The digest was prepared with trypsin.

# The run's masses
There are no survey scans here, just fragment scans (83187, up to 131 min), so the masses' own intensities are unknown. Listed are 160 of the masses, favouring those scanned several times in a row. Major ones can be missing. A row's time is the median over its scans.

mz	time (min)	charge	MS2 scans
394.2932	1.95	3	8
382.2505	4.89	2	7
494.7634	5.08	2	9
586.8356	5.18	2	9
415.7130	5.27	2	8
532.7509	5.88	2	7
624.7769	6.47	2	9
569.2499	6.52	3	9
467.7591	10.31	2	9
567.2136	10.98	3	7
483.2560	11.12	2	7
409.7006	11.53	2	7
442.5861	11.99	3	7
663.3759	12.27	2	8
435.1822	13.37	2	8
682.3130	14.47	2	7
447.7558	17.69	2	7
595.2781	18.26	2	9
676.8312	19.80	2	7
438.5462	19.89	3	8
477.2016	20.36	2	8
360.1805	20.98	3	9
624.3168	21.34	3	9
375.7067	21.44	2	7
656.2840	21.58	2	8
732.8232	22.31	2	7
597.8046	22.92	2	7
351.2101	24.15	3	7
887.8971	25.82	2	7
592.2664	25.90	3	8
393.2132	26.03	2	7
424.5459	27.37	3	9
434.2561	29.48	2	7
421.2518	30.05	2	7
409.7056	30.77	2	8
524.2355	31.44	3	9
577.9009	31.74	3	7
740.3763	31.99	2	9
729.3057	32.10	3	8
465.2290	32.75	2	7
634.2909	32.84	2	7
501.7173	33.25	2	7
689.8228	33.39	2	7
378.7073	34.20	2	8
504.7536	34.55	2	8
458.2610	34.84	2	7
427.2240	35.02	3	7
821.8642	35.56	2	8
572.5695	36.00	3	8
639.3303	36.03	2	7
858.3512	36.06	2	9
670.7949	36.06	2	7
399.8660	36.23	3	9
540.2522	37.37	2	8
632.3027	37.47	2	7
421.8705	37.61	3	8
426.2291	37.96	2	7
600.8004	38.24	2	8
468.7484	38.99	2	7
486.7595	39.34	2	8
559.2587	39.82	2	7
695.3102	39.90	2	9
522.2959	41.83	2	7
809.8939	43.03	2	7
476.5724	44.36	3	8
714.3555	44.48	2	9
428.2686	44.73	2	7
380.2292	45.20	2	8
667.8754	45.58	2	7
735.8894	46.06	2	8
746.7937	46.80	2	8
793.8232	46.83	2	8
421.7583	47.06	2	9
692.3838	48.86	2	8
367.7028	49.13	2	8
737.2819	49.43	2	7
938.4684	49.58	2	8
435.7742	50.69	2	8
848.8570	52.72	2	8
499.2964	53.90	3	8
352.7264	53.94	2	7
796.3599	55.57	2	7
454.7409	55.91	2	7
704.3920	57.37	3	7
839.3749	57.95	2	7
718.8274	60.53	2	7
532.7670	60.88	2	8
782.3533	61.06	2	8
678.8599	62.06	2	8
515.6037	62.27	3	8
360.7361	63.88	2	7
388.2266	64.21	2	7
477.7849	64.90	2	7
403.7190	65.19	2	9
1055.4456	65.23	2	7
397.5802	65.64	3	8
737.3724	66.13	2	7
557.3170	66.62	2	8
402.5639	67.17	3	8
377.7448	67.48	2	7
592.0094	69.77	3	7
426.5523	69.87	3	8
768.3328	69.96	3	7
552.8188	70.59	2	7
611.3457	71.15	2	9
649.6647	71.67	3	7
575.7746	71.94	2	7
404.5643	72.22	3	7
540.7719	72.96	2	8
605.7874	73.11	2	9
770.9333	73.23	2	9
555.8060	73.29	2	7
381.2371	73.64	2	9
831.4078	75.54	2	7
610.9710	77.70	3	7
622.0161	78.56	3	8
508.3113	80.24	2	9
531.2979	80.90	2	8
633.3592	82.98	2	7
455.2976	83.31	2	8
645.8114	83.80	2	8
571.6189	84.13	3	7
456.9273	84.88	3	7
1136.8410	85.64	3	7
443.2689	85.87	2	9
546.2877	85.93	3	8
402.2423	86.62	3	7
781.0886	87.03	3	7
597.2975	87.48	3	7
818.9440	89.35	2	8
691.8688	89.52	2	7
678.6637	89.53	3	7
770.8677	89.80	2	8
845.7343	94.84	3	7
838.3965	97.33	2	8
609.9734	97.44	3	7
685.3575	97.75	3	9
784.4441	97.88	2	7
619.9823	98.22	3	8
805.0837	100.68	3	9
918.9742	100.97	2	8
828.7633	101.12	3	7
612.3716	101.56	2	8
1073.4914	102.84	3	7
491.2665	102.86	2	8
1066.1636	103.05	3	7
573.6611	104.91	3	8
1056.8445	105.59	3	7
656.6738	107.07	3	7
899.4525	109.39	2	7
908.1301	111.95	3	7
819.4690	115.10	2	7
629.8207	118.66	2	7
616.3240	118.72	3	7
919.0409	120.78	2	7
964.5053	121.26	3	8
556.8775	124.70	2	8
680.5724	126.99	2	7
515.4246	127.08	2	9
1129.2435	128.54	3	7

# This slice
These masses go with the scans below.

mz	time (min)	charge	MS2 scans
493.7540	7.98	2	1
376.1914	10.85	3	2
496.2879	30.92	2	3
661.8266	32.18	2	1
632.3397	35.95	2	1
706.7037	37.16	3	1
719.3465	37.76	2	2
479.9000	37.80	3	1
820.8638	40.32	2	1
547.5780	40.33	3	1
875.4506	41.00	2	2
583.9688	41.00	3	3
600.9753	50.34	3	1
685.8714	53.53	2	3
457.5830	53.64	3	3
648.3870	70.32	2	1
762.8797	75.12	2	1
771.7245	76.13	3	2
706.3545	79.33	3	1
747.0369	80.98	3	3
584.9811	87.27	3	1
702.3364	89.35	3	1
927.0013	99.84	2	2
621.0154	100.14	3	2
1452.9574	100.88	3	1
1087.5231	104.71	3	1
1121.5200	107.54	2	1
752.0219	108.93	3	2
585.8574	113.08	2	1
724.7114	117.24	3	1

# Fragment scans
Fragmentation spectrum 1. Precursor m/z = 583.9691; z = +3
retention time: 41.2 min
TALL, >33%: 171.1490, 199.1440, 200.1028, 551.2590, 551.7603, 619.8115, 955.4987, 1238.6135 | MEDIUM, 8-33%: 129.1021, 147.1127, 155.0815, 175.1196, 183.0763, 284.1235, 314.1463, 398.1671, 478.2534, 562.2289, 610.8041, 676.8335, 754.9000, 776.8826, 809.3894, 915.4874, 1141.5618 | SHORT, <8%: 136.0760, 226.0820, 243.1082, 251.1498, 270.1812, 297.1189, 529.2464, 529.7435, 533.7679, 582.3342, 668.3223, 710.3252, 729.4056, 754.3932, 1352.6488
Assignment: VVAQNPGEPEFHQAVK
Estimated probability: 0.99
Ions assigned: 129.1021 -> y_1-18, 147.1127 -> y_1, 155.0815 -> int(PG), 171.1490 -> a_2, 199.1440 -> b_2, 200.1028 -> int(AQ), 243.1082 -> int(QN), 270.1812 -> b_3, 284.1235 -> int(PGE), 314.1463 -> int(AQN), 398.1671 -> int(NPGE), 478.2534 -> y_8^2+, 533.7679 -> y_9-18^2+, 582.3342 -> y_5, 610.8041 -> y_11-18^2+, 619.8115 -> y_11^2+, 668.3223 -> y_12-17^2+, 676.8335 -> y_12^2+, 710.3252 -> int(PEFHQA), 729.4056 -> y_6, 955.4987 -> y_8, 1141.5618 -> y_10, 1238.6135 -> y_11, 1352.6488 -> y_12

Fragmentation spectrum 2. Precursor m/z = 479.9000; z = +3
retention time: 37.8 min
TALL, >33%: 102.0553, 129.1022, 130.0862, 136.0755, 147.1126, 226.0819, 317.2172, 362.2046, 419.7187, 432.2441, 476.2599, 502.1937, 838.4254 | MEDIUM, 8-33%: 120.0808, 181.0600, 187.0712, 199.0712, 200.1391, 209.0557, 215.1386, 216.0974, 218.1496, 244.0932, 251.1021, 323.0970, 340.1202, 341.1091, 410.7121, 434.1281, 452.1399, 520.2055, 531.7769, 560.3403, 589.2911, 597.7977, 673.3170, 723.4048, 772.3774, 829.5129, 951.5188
Assignment: ENNEIDYKDVAK
Estimated probability: 0.99
Ions assigned: 102.0553 -> a_1, 129.1022 -> y_1-18, 130.0862 -> y_1-17, 136.0755 -> Imm-Y, 147.1126 -> y_1, 200.1391 -> y_2-18, 216.0974 -> a_2, 218.1496 -> y_2, 226.0819 -> b_2-18, 244.0932 -> b_2, 317.2172 -> y_3, 340.1202 -> b_3-18, 341.1091 -> b_3-17, 362.2046 -> y_6^2+, 410.7121 -> y_7-18^2+, 419.7187 -> y_7^2+, 432.2441 -> y_4, 476.2599 -> y_8^2+, 531.7769 -> y_9-18^2+, 560.3403 -> y_5, 589.2911 -> y_10-17^2+, 597.7977 -> y_10^2+, 723.4048 -> y_6, 838.4254 -> y_7, 951.5188 -> y_8

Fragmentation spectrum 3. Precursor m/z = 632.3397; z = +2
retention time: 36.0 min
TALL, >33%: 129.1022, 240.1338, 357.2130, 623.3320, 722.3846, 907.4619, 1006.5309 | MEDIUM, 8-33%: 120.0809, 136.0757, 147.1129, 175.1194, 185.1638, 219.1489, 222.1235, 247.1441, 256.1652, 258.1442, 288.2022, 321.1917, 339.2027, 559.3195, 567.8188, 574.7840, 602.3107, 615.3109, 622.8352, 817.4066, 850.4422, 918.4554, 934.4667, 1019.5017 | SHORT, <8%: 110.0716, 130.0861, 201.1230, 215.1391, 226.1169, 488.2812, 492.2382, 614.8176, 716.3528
Assignment: EKVGQYAAEIR
Estimated probability: 0.99
Ions assigned: 136.0757 -> Imm-Y, 175.1194 -> y_1, 240.1338 -> b_2-18, 258.1442 -> b_2, 288.2022 -> y_2, 339.2027 -> b_3-18, 357.2130 -> b_3, 488.2812 -> y_4, 559.3195 -> y_5, 567.8188 -> y_10^2+, 623.3320 -> prec-18^2+, 722.3846 -> y_6, 850.4422 -> y_7, 907.4619 -> y_8, 1006.5309 -> y_9

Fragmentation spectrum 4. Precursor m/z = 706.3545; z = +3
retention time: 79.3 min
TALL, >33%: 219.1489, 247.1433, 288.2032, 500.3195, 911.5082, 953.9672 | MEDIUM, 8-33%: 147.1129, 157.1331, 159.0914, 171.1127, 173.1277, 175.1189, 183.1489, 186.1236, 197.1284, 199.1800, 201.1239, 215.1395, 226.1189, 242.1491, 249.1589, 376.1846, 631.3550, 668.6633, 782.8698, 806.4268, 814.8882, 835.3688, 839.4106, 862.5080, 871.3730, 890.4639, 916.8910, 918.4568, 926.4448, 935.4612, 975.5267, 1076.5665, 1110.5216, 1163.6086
Assignment: FVEIDDAYSTGSSIMPQKK as its M+1 isotope
Estimated probability: 0.90
Ions assigned: 147.1129 -> y_1, 219.1489 -> a_2, 242.1491 -> y_4-17^2+, 247.1433 -> b_2, 376.1846 -> b_3, 500.3195 -> y_4, 631.3550 -> y_5, 926.4448 -> y_17-18^2+, 935.4612 -> y_17^2+, 975.5267 -> y_9, 1076.5665 -> y_10, 1163.6086 -> y_11

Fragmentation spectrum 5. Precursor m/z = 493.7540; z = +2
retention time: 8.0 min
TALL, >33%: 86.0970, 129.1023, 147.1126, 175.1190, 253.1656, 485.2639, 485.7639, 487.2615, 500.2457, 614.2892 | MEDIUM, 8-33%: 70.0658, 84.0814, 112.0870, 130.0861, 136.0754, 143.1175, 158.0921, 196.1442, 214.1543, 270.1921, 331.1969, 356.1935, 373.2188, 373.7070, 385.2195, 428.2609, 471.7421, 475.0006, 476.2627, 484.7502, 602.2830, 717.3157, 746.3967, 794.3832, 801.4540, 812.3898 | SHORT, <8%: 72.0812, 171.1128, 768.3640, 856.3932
Assignment: IRDDNPTR
Estimated probability: 0.99
Ions assigned: 70.0658 -> Imm-P, 86.0970 -> Imm-L/I, 112.0870 -> Imm-R-17, 158.0921 -> y_1-17, 175.1190 -> y_1, 253.1656 -> b_2-17, 270.1921 -> b_2, 356.1935 -> y_3-17, 373.2188 -> y_3, 385.2195 -> b_3, 484.7502 -> prec-18^2+, 487.2615 -> y_4, 500.2457 -> b_4, 602.2830 -> y_5, 614.2892 -> b_5, 717.3157 -> y_6, 794.3832 -> b_7-18, 812.3898 -> b_7, 856.3932 -> y_7-17

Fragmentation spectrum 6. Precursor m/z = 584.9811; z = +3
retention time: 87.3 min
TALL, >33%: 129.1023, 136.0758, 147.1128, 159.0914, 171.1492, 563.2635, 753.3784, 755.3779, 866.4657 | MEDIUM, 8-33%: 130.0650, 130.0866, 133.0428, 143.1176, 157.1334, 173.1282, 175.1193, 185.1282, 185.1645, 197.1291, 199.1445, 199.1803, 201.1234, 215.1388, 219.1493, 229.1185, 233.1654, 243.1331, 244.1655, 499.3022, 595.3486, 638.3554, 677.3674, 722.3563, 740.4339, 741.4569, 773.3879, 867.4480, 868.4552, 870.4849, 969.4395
Assignment: ELKEIC[Carbamidomethyl]LLDQTYVK as its M+1 isotope
Estimated probability: 0.90
Ions assigned: 129.1023 -> y_1-18, 130.0866 -> y_1-17, 133.0428 -> Imm-C(cam), 136.0758 -> Imm-Y, 147.1128 -> y_1, 215.1388 -> a_2, 243.1331 -> b_2, 595.3486 -> b_5-18, 638.3554 -> y_5, 753.3784 -> y_6, 755.3779 -> b_6-18, 773.3879 -> b_6, 866.4657 -> y_7, 868.4552 -> b_7-18

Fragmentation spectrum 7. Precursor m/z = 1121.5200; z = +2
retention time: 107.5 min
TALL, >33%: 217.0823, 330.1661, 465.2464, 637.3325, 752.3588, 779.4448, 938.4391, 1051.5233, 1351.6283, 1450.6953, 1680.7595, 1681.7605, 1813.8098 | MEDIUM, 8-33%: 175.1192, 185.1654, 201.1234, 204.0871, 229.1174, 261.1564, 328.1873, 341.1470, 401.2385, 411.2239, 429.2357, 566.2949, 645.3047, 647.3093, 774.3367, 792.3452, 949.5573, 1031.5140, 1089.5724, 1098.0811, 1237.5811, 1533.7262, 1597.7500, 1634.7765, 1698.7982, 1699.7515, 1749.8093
Assignment: VEVTMPEEYMGDVIGDVNSR as its M+2 isotope
Estimated probability: 0.90
Ions assigned: 175.1192 -> y_1, 201.1234 -> a_2, 229.1174 -> b_2, 328.1873 -> b_3, 401.2385 -> a_4, 411.2239 -> b_4-18, 429.2357 -> b_4, 647.3093 -> y_6, 1031.5140 -> y_10, 1680.7595 -> y_15, 1681.7605 -> y_15 isotope

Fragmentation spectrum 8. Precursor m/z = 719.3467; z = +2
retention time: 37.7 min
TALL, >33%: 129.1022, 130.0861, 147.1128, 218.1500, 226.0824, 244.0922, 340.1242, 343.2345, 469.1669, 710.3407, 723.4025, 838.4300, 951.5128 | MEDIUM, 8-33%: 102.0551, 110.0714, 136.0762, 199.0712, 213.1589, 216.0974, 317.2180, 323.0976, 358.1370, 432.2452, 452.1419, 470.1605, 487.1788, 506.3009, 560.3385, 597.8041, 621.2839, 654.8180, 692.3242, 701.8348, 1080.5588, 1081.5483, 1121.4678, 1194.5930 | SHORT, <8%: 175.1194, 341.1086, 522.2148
Same neutral mass as scan 2, in a different charge state and at about the same time. Shared peaks include that scan's y_2, y_3, y_4, y_5, y_6, y_7, y_8 and y_10^2+.
Assignment: ENNEIDYKDVAK
Estimated probability: 0.99
Ions assigned: 102.0551 -> a_1, 129.1022 -> y_1-18, 130.0861 -> y_1-17, 136.0762 -> Imm-Y, 147.1128 -> y_1, 216.0974 -> a_2, 218.1500 -> y_2, 226.0824 -> b_2-18, 244.0922 -> b_2, 317.2180 -> y_3, 340.1242 -> b_3-18, 341.1086 -> b_3-17, 358.1370 -> b_3, 432.2452 -> y_4, 469.1669 -> b_4-18, 487.1788 -> b_4, 560.3385 -> y_5, 597.8041 -> y_10^2+, 654.8180 -> y_11^2+, 710.3407 -> prec-18^2+, 723.4025 -> y_6, 838.4300 -> y_7, 951.5128 -> y_8, 1080.5588 -> y_9, 1121.4678 -> b_9, 1194.5930 -> y_10

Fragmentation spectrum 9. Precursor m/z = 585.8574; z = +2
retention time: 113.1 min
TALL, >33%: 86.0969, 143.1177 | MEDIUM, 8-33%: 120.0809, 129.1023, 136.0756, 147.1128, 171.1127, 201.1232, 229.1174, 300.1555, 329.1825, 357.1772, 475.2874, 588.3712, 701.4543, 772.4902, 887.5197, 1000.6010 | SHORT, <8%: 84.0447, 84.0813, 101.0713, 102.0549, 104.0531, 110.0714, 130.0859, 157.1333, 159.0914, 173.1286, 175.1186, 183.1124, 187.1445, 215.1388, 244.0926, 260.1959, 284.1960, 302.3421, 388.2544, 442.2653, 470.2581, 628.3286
Assignment: GLIDAIIEKAK
Estimated probability: 0.99
Ions assigned: 84.0447 -> Imm-E-18, 84.0813 -> Imm-K-17, 86.0969 -> Imm-L/I, 102.0549 -> Imm-E, 129.1023 -> y_1-18, 130.0859 -> y_1-17, 143.1177 -> a_2, 147.1128 -> y_1, 171.1127 -> b_2, 201.1232 -> y_2-17, 229.1174 -> int(ID), 284.1960 -> b_3, 300.1555 -> int(IDA), 329.1825 -> int(EKA), 442.2653 -> a_5, 470.2581 -> b_5, 475.2874 -> y_4, 588.3712 -> y_5, 701.4543 -> y_6, 772.4902 -> y_7, 887.5197 -> y_8, 1000.6010 -> y_9

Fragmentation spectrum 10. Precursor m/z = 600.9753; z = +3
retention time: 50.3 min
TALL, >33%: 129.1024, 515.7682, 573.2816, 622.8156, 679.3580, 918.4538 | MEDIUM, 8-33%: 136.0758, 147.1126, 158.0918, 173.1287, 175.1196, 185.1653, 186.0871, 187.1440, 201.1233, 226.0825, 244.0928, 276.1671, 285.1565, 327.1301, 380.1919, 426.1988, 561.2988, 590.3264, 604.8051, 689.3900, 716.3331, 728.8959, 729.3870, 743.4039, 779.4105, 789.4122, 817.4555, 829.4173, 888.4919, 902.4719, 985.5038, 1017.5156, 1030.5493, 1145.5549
Assignment: ENTVIVDGAGDKDAIAGR
Estimated probability: 0.90
Ions assigned: 158.0918 -> y_1-17, 173.1287 -> int(TV-28), 175.1196 -> y_1, 201.1233 -> int(TV), 226.0825 -> b_2-18, 244.0928 -> b_2, 327.1301 -> b_3-18, 426.1988 -> b_4-18, 515.7682 -> y_11^2+, 573.2816 -> y_12^2+, 622.8156 -> y_13^2+, 679.3580 -> y_14^2+, 728.8959 -> y_15^2+, 779.4105 -> y_16^2+, 902.4719 -> y_9, 1145.5549 -> y_12
Likely interfering peptide: NAVEEVGIDTR, 2+, precursor 601.80. Ions: 186.0871 -> b_2, 276.1671 -> y_2, 285.1565 -> b_3, 561.2988 -> y_5, 789.4122 -> y_7, 918.4538 -> y_8, 1017.5156 -> y_9

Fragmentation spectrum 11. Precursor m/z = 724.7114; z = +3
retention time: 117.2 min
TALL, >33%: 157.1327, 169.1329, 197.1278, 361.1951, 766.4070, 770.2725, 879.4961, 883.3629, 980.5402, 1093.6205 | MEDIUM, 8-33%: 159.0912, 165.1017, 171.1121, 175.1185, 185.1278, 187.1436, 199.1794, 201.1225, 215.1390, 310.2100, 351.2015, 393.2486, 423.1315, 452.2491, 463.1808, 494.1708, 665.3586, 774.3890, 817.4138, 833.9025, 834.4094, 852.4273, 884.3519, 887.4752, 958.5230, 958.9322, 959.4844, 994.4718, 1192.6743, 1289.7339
Assignment: FC[Carbamidomethyl]DAFEIPVLTLTNVTGFK
Estimated probability: 0.90
Ions assigned: 169.1329 -> int(PV-28), 187.1436 -> int(LT-28), 197.1278 -> int(PV), 201.1225 -> int(VT), 215.1390 -> int(LT), 310.2100 -> int(IPV), 351.2015 -> y_3, 423.1315 -> b_3, 452.2491 -> y_4, 463.1808 -> int(DAFE), 494.1708 -> b_4, 665.3586 -> y_6, 766.4070 -> y_7, 770.2725 -> b_6, 879.4961 -> y_8, 883.3629 -> b_7, 980.5402 -> y_9, 1093.6205 -> y_10, 1289.7339 -> y_12

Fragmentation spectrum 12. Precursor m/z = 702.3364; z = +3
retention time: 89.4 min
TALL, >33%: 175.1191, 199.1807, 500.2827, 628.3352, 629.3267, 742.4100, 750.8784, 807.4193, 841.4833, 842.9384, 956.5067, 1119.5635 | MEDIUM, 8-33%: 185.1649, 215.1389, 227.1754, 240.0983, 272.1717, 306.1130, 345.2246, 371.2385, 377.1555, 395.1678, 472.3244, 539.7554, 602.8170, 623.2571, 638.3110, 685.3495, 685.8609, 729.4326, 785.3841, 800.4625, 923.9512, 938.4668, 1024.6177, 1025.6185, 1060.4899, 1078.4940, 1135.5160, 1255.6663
Assignment: EQHAEDKFYDVLEEVPR as its M+1 isotope
Estimated probability: 0.99
Ions assigned: 175.1191 -> y_1, 240.0983 -> b_2-18, 272.1717 -> y_2, 371.2385 -> y_3, 377.1555 -> b_3-18, 395.1678 -> b_3, 500.2827 -> y_4, 623.2571 -> b_10-18^2+, 629.3267 -> y_5, 742.4100 -> y_6, 841.4833 -> y_7, 923.9512 -> y_15^2+, 956.5067 -> y_8, 1119.5635 -> y_9

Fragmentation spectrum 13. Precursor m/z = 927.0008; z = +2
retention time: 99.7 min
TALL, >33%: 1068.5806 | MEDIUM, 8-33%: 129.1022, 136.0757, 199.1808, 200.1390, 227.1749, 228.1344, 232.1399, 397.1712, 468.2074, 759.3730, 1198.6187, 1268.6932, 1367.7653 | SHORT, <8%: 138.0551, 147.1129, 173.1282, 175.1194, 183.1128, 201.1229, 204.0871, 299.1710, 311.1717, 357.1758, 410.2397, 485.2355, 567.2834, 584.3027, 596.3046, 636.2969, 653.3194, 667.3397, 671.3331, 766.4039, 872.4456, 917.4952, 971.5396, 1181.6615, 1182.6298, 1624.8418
Assignment: QVADAVSIPVIGAGGVADGR as its M+1 isotope
Estimated probability: 0.99
Ions assigned: 173.1282 -> int(SI-28), 175.1194 -> y_1, 183.1128 -> int(SI-18), 200.1390 -> a_2, 201.1229 -> int(SI), 228.1344 -> b_2, 232.1399 -> y_2, 299.1710 -> b_3, 357.1758 -> int(VADA), 397.1712 -> b_4-17, 468.2074 -> b_5-17, 485.2355 -> b_5, 567.2834 -> b_6-17, 584.3027 -> b_6, 653.3194 -> b_7-18, 671.3331 -> b_7, 759.3730 -> y_9, 766.4039 -> b_8-18, 872.4456 -> y_10, 917.4952 -> prec-18^2+, 971.5396 -> y_11, 1068.5806 -> y_12, 1181.6615 -> y_13, 1268.6932 -> y_14, 1367.7653 -> y_15, 1624.8418 -> y_18

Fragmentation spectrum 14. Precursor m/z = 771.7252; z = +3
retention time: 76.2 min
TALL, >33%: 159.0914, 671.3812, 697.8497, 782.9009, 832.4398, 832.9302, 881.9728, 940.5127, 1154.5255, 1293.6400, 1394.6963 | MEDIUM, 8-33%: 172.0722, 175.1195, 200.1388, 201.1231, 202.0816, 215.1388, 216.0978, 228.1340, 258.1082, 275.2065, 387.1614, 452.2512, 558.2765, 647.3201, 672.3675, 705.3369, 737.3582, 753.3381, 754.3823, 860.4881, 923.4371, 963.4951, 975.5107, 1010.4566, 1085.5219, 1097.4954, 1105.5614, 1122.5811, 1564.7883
Assignment: GNNTYVVGITGNFDDAQTAVKK as its M+1 isotope
Estimated probability: 0.99
Ions assigned: 172.0722 -> b_2, 215.1388 -> int(IT), 216.0978 -> int(NT), 275.2065 -> y_2, 387.1614 -> b_4, 647.3201 -> y_12^2+, 697.8497 -> y_13^2+, 754.3823 -> y_14^2+, 782.9009 -> y_15^2+, 832.4398 -> y_16^2+, 860.4881 -> y_8, 881.9728 -> y_17^2+, 963.4951 -> y_18^2+, 975.5107 -> y_9, 1105.5614 -> y_10-17, 1122.5811 -> y_10, 1293.6400 -> y_12, 1394.6963 -> y_13, 1564.7883 -> y_15

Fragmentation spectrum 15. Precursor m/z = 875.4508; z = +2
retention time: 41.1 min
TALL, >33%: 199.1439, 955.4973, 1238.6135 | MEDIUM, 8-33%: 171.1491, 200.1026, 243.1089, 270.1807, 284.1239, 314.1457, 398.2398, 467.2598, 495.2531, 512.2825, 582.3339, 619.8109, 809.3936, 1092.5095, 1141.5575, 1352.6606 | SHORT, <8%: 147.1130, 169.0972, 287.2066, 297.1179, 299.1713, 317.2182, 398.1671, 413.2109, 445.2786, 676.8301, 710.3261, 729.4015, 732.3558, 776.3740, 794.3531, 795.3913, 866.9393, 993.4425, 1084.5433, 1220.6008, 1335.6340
Same neutral mass as scan 1, in a different charge state and at about the same time. The peaks in common include that scan's y_5, y_6, y_8, y_10, y_11, y_11^2+, y_12 and y_12^2+.
Assignment: VVAQNPGEPEFHQAVK
Estimated probability: 0.99
Ions assigned: 147.1130 -> y_1, 171.1491 -> a_2, 199.1439 -> b_2, 200.1026 -> int(AQ), 243.1089 -> int(QN), 270.1807 -> b_3, 284.1239 -> int(PGE), 299.1713 -> int(VAQ), 314.1457 -> int(AQN), 317.2182 -> y_3, 398.1671 -> int(NPGE), 398.2398 -> b_4, 413.2109 -> int(VAQN), 445.2786 -> y_4, 495.2531 -> b_5-17, 512.2825 -> b_5, 582.3339 -> y_5, 619.8109 -> y_11^2+, 676.8301 -> y_12^2+, 710.3261 -> int(PEFHQA), 729.4015 -> y_6, 732.3558 -> y_13-17^2+, 776.3740 -> y_14^2+, 795.3913 -> b_8, 866.9393 -> prec-17^2+, 955.4973 -> y_8, 1084.5433 -> y_9, 1141.5575 -> y_10, 1220.6008 -> y_11-18, 1238.6135 -> y_11, 1335.6340 -> y_12-17, 1352.6606 -> y_12

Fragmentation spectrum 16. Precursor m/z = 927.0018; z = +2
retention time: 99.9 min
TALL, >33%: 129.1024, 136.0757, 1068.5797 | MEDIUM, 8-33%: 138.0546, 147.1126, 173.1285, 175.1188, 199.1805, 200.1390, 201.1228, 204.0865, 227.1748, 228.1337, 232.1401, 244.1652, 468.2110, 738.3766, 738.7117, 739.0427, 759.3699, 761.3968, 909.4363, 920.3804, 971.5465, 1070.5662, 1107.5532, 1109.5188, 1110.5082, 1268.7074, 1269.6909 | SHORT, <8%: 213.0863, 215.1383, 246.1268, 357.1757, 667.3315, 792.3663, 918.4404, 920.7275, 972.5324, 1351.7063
Assignment: QVADAVSIPVIGAGGVADGR as its M+1 isotope
Estimated probability: 0.85
Other contenders: none of these 0.15
Ions assigned: 175.1188 -> y_1, 200.1390 -> a_2, 228.1337 -> b_2, 232.1401 -> y_2, 357.1757 -> int(VADA), 468.2110 -> b_5-17, 759.3699 -> y_9, 1068.5797 -> y_12

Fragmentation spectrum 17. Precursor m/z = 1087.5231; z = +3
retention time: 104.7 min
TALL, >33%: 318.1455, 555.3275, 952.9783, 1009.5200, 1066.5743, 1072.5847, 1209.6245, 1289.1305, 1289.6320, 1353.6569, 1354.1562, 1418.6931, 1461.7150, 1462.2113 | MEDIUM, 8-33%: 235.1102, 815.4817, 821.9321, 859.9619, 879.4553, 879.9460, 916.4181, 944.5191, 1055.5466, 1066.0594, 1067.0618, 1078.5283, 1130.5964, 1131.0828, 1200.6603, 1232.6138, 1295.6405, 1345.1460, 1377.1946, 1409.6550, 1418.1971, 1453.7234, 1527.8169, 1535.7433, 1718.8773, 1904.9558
Assignment: STFSEDNGYELIFDDAQQKQENQLTAIR
Estimated probability: 0.90
Ions assigned: 318.1455 -> b_3-18, 815.4817 -> y_7, 821.9321 -> y_14^2+, 879.4553 -> y_15^2+, 944.5191 -> y_8, 952.9783 -> y_16^2+, 1009.5200 -> y_17^2+, 1055.5466 -> y_9-17, 1066.0594 -> y_18^2+, 1072.5847 -> y_9, 1130.5964 -> y_19^2+, 1200.6603 -> y_10, 1289.1305 -> y_22-17^2+, 1289.6320 -> y_22-17^2+ isotope, 1527.8169 -> y_13, 1904.9558 -> y_16

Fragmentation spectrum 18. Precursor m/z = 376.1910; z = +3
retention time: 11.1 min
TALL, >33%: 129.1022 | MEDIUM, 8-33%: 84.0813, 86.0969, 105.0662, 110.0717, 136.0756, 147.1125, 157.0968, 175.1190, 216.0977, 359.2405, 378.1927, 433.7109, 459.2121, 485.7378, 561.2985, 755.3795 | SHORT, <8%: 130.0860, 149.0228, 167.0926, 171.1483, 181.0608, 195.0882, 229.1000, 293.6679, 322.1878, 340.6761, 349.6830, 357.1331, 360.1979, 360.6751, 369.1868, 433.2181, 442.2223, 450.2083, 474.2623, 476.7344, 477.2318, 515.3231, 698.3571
Assignment: GVSQGHSDAIR
Estimated probability: 0.99
Ions assigned: 86.0969 -> Imm-L/I, 110.0717 -> Imm-H, 129.1022 -> a_2, 157.0968 -> b_2, 167.0926 -> int(GH-28), 175.1190 -> y_1, 195.0882 -> int(GH), 216.0977 -> int(SQ), 340.6761 -> y_6-18^2+, 349.6830 -> y_6^2+, 359.2405 -> y_3, 369.1868 -> y_7-18^2+, 378.1927 -> y_7^2+, 433.2181 -> y_8-18^2+, 433.7109 -> y_8-17^2+, 442.2223 -> y_8^2+, 474.2623 -> y_4, 485.7378 -> y_9^2+, 561.2985 -> y_5, 698.3571 -> y_6, 755.3795 -> y_7

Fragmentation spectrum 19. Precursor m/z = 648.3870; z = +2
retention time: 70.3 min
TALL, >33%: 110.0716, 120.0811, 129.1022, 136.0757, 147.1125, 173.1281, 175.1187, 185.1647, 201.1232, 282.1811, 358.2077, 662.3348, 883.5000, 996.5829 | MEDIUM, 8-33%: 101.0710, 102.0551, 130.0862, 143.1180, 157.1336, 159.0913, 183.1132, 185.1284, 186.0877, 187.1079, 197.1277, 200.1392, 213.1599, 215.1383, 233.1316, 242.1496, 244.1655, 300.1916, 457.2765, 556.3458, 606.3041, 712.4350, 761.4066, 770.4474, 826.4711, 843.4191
Assignment: ISVIGNGVVVNPK
Estimated probability: 0.99
Ions assigned: 129.1022 -> y_1-18, 130.0862 -> y_1-17, 147.1125 -> y_1, 173.1281 -> a_2, 183.1132 -> b_2-18, 185.1647 -> int(VI-28), 187.1079 -> int(SV), 201.1232 -> b_2, 213.1599 -> int(VI), 244.1655 -> y_2, 282.1811 -> b_3-18, 300.1916 -> b_3, 358.2077 -> y_3, 457.2765 -> y_4, 556.3458 -> y_5, 712.4350 -> y_7, 826.4711 -> y_8, 883.5000 -> y_9, 996.5829 -> y_10

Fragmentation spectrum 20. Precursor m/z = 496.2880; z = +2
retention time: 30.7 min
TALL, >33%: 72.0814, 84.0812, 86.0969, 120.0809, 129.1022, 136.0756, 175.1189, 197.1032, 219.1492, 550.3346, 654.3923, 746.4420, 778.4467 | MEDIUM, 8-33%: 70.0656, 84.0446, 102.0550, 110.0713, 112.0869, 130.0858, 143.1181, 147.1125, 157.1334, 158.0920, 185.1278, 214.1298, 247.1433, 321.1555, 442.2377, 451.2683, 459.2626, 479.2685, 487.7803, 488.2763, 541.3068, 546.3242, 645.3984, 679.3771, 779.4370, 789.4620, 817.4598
Assignment: GRVEVLYR
Estimated probability: 0.99
Ions assigned: 72.0814 -> Imm-V, 84.0446 -> Imm-E-18, 86.0969 -> Imm-L/I, 102.0550 -> Imm-E, 112.0869 -> Imm-R-17, 136.0756 -> Imm-Y, 158.0920 -> y_1-17, 175.1189 -> y_1, 197.1032 -> b_2-17, 214.1298 -> b_2, 321.1555 -> y_2-17, 442.2377 -> b_4, 451.2683 -> y_3, 459.2626 -> y_7-17^2+, 541.3068 -> b_5, 550.3346 -> y_4, 654.3923 -> b_6, 679.3771 -> y_5, 778.4467 -> y_6, 789.4620 -> a_7, 817.4598 -> b_7

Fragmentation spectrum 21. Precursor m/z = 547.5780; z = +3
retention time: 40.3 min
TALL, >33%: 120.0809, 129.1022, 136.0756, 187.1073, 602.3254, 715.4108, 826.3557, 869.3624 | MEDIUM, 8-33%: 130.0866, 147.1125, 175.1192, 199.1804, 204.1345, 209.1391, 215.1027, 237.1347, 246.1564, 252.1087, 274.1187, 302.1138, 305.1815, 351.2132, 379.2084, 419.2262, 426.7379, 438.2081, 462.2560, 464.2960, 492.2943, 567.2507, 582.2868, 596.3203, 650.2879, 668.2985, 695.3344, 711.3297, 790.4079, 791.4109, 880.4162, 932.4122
Assignment: HNSVETFDEYNTGK
Estimated probability: 0.99
Ions assigned: 120.0809 -> Imm-F, 129.1022 -> y_1-18, 130.0866 -> y_1-17, 136.0756 -> Imm-Y, 147.1125 -> y_1, 187.1073 -> y_2-17, 204.1345 -> y_2, 252.1087 -> b_2, 305.1815 -> y_3, 419.2262 -> y_4, 438.2081 -> b_4, 567.2507 -> b_5, 582.2868 -> y_5, 650.2879 -> b_6-18, 668.2985 -> b_6, 711.3297 -> y_6, 826.3557 -> y_7
Likely interfering peptide: GIAHIGIGEAR, 2+, precursor 547.31. Ions: 175.1192 -> y_1, 246.1564 -> y_2, 379.2084 -> b_4, 492.2943 -> b_5, 602.3254 -> y_6, 715.4108 -> y_7

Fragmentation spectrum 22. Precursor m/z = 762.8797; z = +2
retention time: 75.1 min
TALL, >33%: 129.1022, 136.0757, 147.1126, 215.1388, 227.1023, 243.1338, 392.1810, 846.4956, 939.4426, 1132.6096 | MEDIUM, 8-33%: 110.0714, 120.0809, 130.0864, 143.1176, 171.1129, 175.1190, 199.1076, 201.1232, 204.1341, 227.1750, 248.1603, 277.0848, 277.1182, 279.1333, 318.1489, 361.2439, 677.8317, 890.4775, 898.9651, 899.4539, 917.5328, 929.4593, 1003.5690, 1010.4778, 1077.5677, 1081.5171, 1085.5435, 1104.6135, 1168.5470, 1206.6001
Assignment: AVM[Oxidation]EC[Carbamidomethyl]AGITDVLTK as its M+1 isotope
Estimated probability: 0.99
Ions assigned: 129.1022 -> y_1-18, 130.0864 -> y_1-17, 143.1176 -> a_2, 147.1126 -> y_1, 171.1129 -> b_2, 248.1603 -> y_2, 318.1489 -> b_3, 361.2439 -> y_3, 846.4956 -> y_8, 917.5328 -> y_9, 1077.5677 -> y_10, 1206.6001 -> y_11

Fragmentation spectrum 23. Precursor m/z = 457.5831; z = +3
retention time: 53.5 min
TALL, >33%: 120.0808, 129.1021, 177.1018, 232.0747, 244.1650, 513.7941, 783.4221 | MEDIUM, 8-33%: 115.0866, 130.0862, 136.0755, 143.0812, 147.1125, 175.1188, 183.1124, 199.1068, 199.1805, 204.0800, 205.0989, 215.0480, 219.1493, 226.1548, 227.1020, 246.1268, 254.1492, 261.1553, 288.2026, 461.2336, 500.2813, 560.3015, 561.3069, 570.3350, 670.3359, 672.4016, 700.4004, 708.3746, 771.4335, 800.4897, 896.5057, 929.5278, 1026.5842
Assignment: AC[Carbamidomethyl]LPEKDSLLPK
Estimated probability: 0.99
Ions assigned: 129.1021 -> y_1-18, 130.0862 -> y_1-17, 147.1125 -> y_1, 204.0800 -> a_2, 226.1548 -> y_2-18, 232.0747 -> b_2, 244.1650 -> y_2, 513.7941 -> y_9^2+, 570.3350 -> y_10^2+, 670.3359 -> int(PEKDSL), 800.4897 -> y_7, 929.5278 -> y_8, 1026.5842 -> y_9

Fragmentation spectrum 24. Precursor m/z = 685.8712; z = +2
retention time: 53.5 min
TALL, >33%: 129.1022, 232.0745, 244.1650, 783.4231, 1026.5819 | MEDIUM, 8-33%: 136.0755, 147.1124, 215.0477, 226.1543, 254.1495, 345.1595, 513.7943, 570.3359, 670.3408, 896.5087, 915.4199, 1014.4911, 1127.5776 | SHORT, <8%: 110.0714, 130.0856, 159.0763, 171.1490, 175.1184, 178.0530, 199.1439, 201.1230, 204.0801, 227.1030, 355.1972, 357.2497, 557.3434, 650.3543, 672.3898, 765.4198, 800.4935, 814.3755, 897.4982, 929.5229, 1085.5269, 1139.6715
Same neutral mass as scan 23, at another charge and at about the same time. Shared peaks include that scan's b_2, y_1, y_2, y_7, y_8, y_9, y_9^2+ and y_10^2+.
Assignment: AC[Carbamidomethyl]LPEKDSLLPK
Estimated probability: 0.99
Ions assigned: 129.1022 -> y_1-18, 130.0856 -> y_1-17, 147.1124 -> y_1, 201.1230 -> int(SL), 204.0801 -> a_2, 226.1543 -> y_2-18, 227.1030 -> int(PE), 232.0745 -> b_2, 244.1650 -> y_2, 345.1595 -> b_3, 355.1972 -> int(PEK), 357.2497 -> y_3, 513.7943 -> y_9^2+, 570.3359 -> y_10^2+, 650.3543 -> y_11^2+, 670.3408 -> int(PEKDSL), 672.3898 -> y_6, 800.4935 -> y_7, 814.3755 -> b_7, 929.5229 -> y_8, 1014.4911 -> b_9, 1026.5819 -> y_9, 1127.5776 -> b_10, 1139.6715 -> y_10

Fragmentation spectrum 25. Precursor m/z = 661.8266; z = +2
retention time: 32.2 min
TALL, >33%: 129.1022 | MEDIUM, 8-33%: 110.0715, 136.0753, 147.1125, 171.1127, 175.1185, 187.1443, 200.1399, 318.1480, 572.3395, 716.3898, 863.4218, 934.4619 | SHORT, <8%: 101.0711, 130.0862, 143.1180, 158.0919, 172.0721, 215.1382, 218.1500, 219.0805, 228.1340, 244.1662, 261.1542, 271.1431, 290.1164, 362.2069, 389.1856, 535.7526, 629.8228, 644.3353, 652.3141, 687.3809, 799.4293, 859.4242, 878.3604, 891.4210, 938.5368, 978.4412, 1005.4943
Assignment: AVM[Oxidation]AAM[Oxidation]GSPLTNK
Estimated probability: 0.99
Ions assigned: 129.1022 -> y_1-18, 130.0862 -> y_1-17, 143.1180 -> a_2, 147.1125 -> y_1, 171.1127 -> b_2, 261.1542 -> y_2, 290.1164 -> int(M[Oxidation]AA), 318.1480 -> b_3, 362.2069 -> y_3, 389.1856 -> b_4, 572.3395 -> y_5, 629.8228 -> prec-64^2+, 716.3898 -> y_7, 799.4293 -> y_8-64, 863.4218 -> y_8, 934.4619 -> y_9, 1005.4943 -> y_10

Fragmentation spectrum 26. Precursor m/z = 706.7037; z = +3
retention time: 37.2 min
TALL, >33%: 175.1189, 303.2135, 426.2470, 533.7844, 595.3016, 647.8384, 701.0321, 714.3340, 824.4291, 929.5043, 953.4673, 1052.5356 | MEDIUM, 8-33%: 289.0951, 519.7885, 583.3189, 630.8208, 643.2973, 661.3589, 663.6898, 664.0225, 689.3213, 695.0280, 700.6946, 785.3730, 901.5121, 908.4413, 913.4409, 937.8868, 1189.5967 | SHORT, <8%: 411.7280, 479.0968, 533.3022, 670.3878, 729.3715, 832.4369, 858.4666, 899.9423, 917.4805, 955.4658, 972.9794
Assignment: ERGITISTAHVEYQTEKR
Estimated probability: 0.99
Ions assigned: 175.1189 -> y_1, 303.2135 -> y_2, 533.3022 -> y_4, 533.7844 -> b_10^2+, 583.3189 -> b_11^2+, 595.3016 -> y_9^2+, 630.8208 -> y_10^2+, 647.8384 -> b_12^2+, 661.3589 -> y_5, 663.6898 -> y_17^3+, 664.0225 -> y_17^3+ isotope, 670.3878 -> b_6, 700.6946 -> prec-18^3+, 701.0321 -> prec-17^3+, 729.3715 -> b_13^2+, 824.4291 -> y_6, 858.4666 -> b_8, 901.5121 -> a_9, 908.4413 -> b_16^2+, 929.5043 -> b_9, 953.4673 -> y_7, 1052.5356 -> y_8, 1189.5967 -> y_9

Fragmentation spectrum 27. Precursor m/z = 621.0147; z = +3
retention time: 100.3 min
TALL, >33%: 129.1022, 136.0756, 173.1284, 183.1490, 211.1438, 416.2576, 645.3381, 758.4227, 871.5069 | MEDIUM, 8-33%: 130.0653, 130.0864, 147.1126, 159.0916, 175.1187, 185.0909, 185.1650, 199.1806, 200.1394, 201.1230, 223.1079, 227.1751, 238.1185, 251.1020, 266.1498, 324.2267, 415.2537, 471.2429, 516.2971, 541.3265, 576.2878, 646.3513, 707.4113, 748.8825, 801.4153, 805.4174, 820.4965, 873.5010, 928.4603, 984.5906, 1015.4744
Assignment: VIDVKEDEIILNIGYK
Estimated probability: 0.85
Other contenders: none of these 0.15
Ions assigned: 129.1022 -> y_1-18, 130.0864 -> y_1-17, 136.0756 -> Imm-Y, 147.1126 -> y_1, 185.1650 -> a_2, 471.2429 -> int(DEII), 645.3381 -> y_11-17^2+, 707.4113 -> y_6, 758.4227 -> y_13-18^2+, 820.4965 -> y_7, 928.4603 -> b_8

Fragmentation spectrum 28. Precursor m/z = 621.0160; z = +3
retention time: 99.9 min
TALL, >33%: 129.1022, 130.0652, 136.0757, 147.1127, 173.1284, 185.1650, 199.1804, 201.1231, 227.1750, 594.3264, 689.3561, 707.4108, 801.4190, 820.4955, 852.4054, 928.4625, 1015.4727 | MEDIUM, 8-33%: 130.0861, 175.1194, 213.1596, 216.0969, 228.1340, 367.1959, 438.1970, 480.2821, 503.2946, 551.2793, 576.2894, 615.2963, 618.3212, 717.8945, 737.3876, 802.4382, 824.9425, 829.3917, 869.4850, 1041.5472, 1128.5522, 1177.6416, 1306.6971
Same precursor as scan 27 and at about the same time. The peaks in common include scan 27's b_8, y_1, y_6 and y_7.
Assignment: VIDVKEDEIILNIGYK
Estimated probability: 0.99
Ions assigned: 129.1022 -> y_1-18, 130.0861 -> y_1-17, 136.0757 -> Imm-Y, 147.1127 -> y_1, 185.1650 -> a_2, 199.1804 -> int(II-28), 213.1596 -> b_2, 227.1750 -> int(II), 228.1340 -> int(LN), 367.1959 -> y_3, 480.2821 -> y_4, 594.3264 -> y_5, 707.4108 -> y_6, 717.8945 -> y_12^2+, 820.4955 -> y_7, 824.9425 -> y_14^2+, 928.4625 -> b_8, 1041.5472 -> b_9, 1177.6416 -> y_10, 1306.6971 -> y_11

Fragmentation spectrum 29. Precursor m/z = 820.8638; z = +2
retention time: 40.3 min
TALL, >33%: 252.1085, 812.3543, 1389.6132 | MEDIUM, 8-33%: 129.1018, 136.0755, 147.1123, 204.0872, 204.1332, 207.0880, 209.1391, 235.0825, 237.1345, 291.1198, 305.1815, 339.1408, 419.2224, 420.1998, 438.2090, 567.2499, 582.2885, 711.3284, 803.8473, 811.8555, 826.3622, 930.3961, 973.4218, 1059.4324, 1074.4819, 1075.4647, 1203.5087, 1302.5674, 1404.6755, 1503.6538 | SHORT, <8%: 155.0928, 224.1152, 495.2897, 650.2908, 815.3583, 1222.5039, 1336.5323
Same neutral mass as scan 21, at another charge and at about the same time. The peaks in common include that scan's b_5, y_1, y_2, y_3, y_4, y_5, y_6 and y_7.
Assignment: HNSVETFDEYNTGK
Estimated probability: 0.99
Ions assigned: 129.1018 -> y_1-18, 136.0755 -> Imm-Y, 147.1123 -> y_1, 204.1332 -> y_2, 224.1152 -> a_2, 235.0825 -> b_2-17, 252.1085 -> b_2, 305.1815 -> y_3, 339.1408 -> b_3, 419.2224 -> y_4, 420.1998 -> b_4-18, 438.2090 -> b_4, 567.2499 -> b_5, 582.2885 -> y_5, 650.2908 -> b_6-18, 711.3284 -> y_6, 811.8555 -> prec-18^2+, 812.3543 -> prec-17^2+, 815.3583 -> b_7, 826.3622 -> y_7, 930.3961 -> b_8, 973.4218 -> y_8, 1059.4324 -> b_9, 1074.4819 -> y_9, 1203.5087 -> y_10, 1222.5039 -> b_10, 1302.5674 -> y_11, 1336.5323 -> b_11, 1389.6132 -> y_12, 1503.6538 -> y_13

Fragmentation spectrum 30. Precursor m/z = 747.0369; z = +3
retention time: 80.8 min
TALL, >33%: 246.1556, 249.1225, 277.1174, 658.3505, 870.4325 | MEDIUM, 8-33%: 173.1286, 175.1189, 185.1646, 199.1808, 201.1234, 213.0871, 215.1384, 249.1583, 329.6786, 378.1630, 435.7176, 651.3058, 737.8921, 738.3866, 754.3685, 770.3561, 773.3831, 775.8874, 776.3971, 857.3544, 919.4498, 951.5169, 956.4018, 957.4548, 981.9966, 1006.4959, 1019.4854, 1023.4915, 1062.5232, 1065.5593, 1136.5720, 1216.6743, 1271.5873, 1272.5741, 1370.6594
Assignment: FETLQLHVGQESPDPVTDAR
Estimated probability: 0.99
Ions assigned: 173.1286 -> int(VT-28), 175.1189 -> y_1, 201.1234 -> int(VT), 213.0871 -> int(PD), 215.1384 -> int(TL), 246.1556 -> y_2, 249.1225 -> a_2, 277.1174 -> b_2, 329.6786 -> y_6^2+, 378.1630 -> b_3, 435.7176 -> y_8^2+, 658.3505 -> y_6, 754.3685 -> y_14^2+, 773.3831 -> y_7, 870.4325 -> y_8, 957.4548 -> y_9, 981.9966 -> y_18^2+, 1136.5720 -> b_10-17, 1271.5873 -> y_12, 1370.6594 -> y_13

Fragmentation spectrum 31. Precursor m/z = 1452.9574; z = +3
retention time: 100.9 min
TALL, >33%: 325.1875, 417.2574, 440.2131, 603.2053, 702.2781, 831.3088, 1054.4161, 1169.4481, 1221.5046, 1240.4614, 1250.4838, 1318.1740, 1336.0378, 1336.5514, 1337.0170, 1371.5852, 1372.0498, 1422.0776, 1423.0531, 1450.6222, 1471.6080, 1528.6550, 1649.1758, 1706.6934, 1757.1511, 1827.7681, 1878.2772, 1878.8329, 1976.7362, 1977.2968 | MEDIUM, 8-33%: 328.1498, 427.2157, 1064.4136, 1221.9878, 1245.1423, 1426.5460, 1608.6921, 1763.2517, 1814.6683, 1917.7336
Assignment: C[Carbamidomethyl]DPTEVELDNQIVTATQSNIC[Carbamidomethyl]DEDSATETC[Carbamidomethyl]YTYDRNK as its M+1 isotope
Estimated probability: 0.90
Ions assigned: 328.1498 -> int(PTE), 417.2574 -> y_3, 427.2157 -> int(PTEV), 603.2053 -> b_5, 702.2781 -> b_6, 831.3088 -> b_7, 1064.4136 -> y_17^2+, 1169.4481 -> y_19-17^2+, 1221.5046 -> y_20^2+, 1336.0378 -> y_22^2+, 1371.5852 -> y_23^2+, 1422.0776 -> y_24^2+, 1450.6222 -> y_11, 1471.6080 -> y_25^2+, 1608.6921 -> y_13, 1706.6934 -> y_14-17, 1763.2517 -> y_30^2+, 1827.7681 -> y_31^2+

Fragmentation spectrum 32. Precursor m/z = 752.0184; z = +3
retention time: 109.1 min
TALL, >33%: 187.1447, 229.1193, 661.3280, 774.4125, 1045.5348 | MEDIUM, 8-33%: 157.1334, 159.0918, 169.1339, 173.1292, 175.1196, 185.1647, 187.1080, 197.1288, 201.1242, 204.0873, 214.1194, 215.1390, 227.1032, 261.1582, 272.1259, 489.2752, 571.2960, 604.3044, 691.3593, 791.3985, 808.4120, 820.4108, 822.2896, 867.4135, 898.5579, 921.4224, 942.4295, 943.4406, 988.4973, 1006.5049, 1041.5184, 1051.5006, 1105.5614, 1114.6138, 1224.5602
Assignment: unidentified

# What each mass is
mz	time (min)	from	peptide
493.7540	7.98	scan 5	IRDDNPTR
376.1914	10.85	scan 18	GVSQGHSDAIR
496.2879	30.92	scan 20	GRVEVLYR
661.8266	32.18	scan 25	AVM[Oxidation]AAM[Oxidation]GSPLTNK
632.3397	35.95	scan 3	EKVGQYAAEIR
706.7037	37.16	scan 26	ERGITISTAHVEYQTEKR
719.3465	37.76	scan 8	ENNEIDYKDVAK
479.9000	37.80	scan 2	ENNEIDYKDVAK
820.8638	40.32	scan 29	HNSVETFDEYNTGK
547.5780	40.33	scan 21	HNSVETFDEYNTGK
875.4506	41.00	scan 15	VVAQNPGEPEFHQAVK
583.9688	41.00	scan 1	VVAQNPGEPEFHQAVK
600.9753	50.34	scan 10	ENTVIVDGAGDKDAIAGR
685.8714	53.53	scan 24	AC[Carbamidomethyl]LPEKDSLLPK
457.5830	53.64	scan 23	AC[Carbamidomethyl]LPEKDSLLPK
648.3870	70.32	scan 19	ISVIGNGVVVNPK
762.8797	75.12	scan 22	AVM[Oxidation]EC[Carbamidomethyl]AGITDVLTK as its M+1 isotope
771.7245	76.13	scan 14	GNNTYVVGITGNFDDAQTAVKK as its M+1 isotope
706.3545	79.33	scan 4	FVEIDDAYSTGSSIMPQKK as its M+1 isotope
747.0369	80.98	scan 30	FETLQLHVGQESPDPVTDAR
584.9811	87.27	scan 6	ELKEIC[Carbamidomethyl]LLDQTYVK as its M+1 isotope
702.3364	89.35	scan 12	EQHAEDKFYDVLEEVPR as its M+1 isotope
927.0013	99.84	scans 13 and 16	QVADAVSIPVIGAGGVADGR as its M+1 isotope
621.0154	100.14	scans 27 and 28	VIDVKEDEIILNIGYK
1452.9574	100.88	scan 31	C[Carbamidomethyl]DPTEVELDNQIVTATQSNIC[Carbamidomethyl]DEDSATETC[Carbamidomethyl]YTYDRNK as its M+1 isotope
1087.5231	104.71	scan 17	STFSEDNGYELIFDDAQQKQENQLTAIR
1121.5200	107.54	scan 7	VEVTMPEEYMGDVIGDVNSR as its M+2 isotope
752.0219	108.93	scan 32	unassigned
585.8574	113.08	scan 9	GLIDAIIEKAK
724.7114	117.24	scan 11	FC[Carbamidomethyl]DAFEIPVLTLTNVTGFK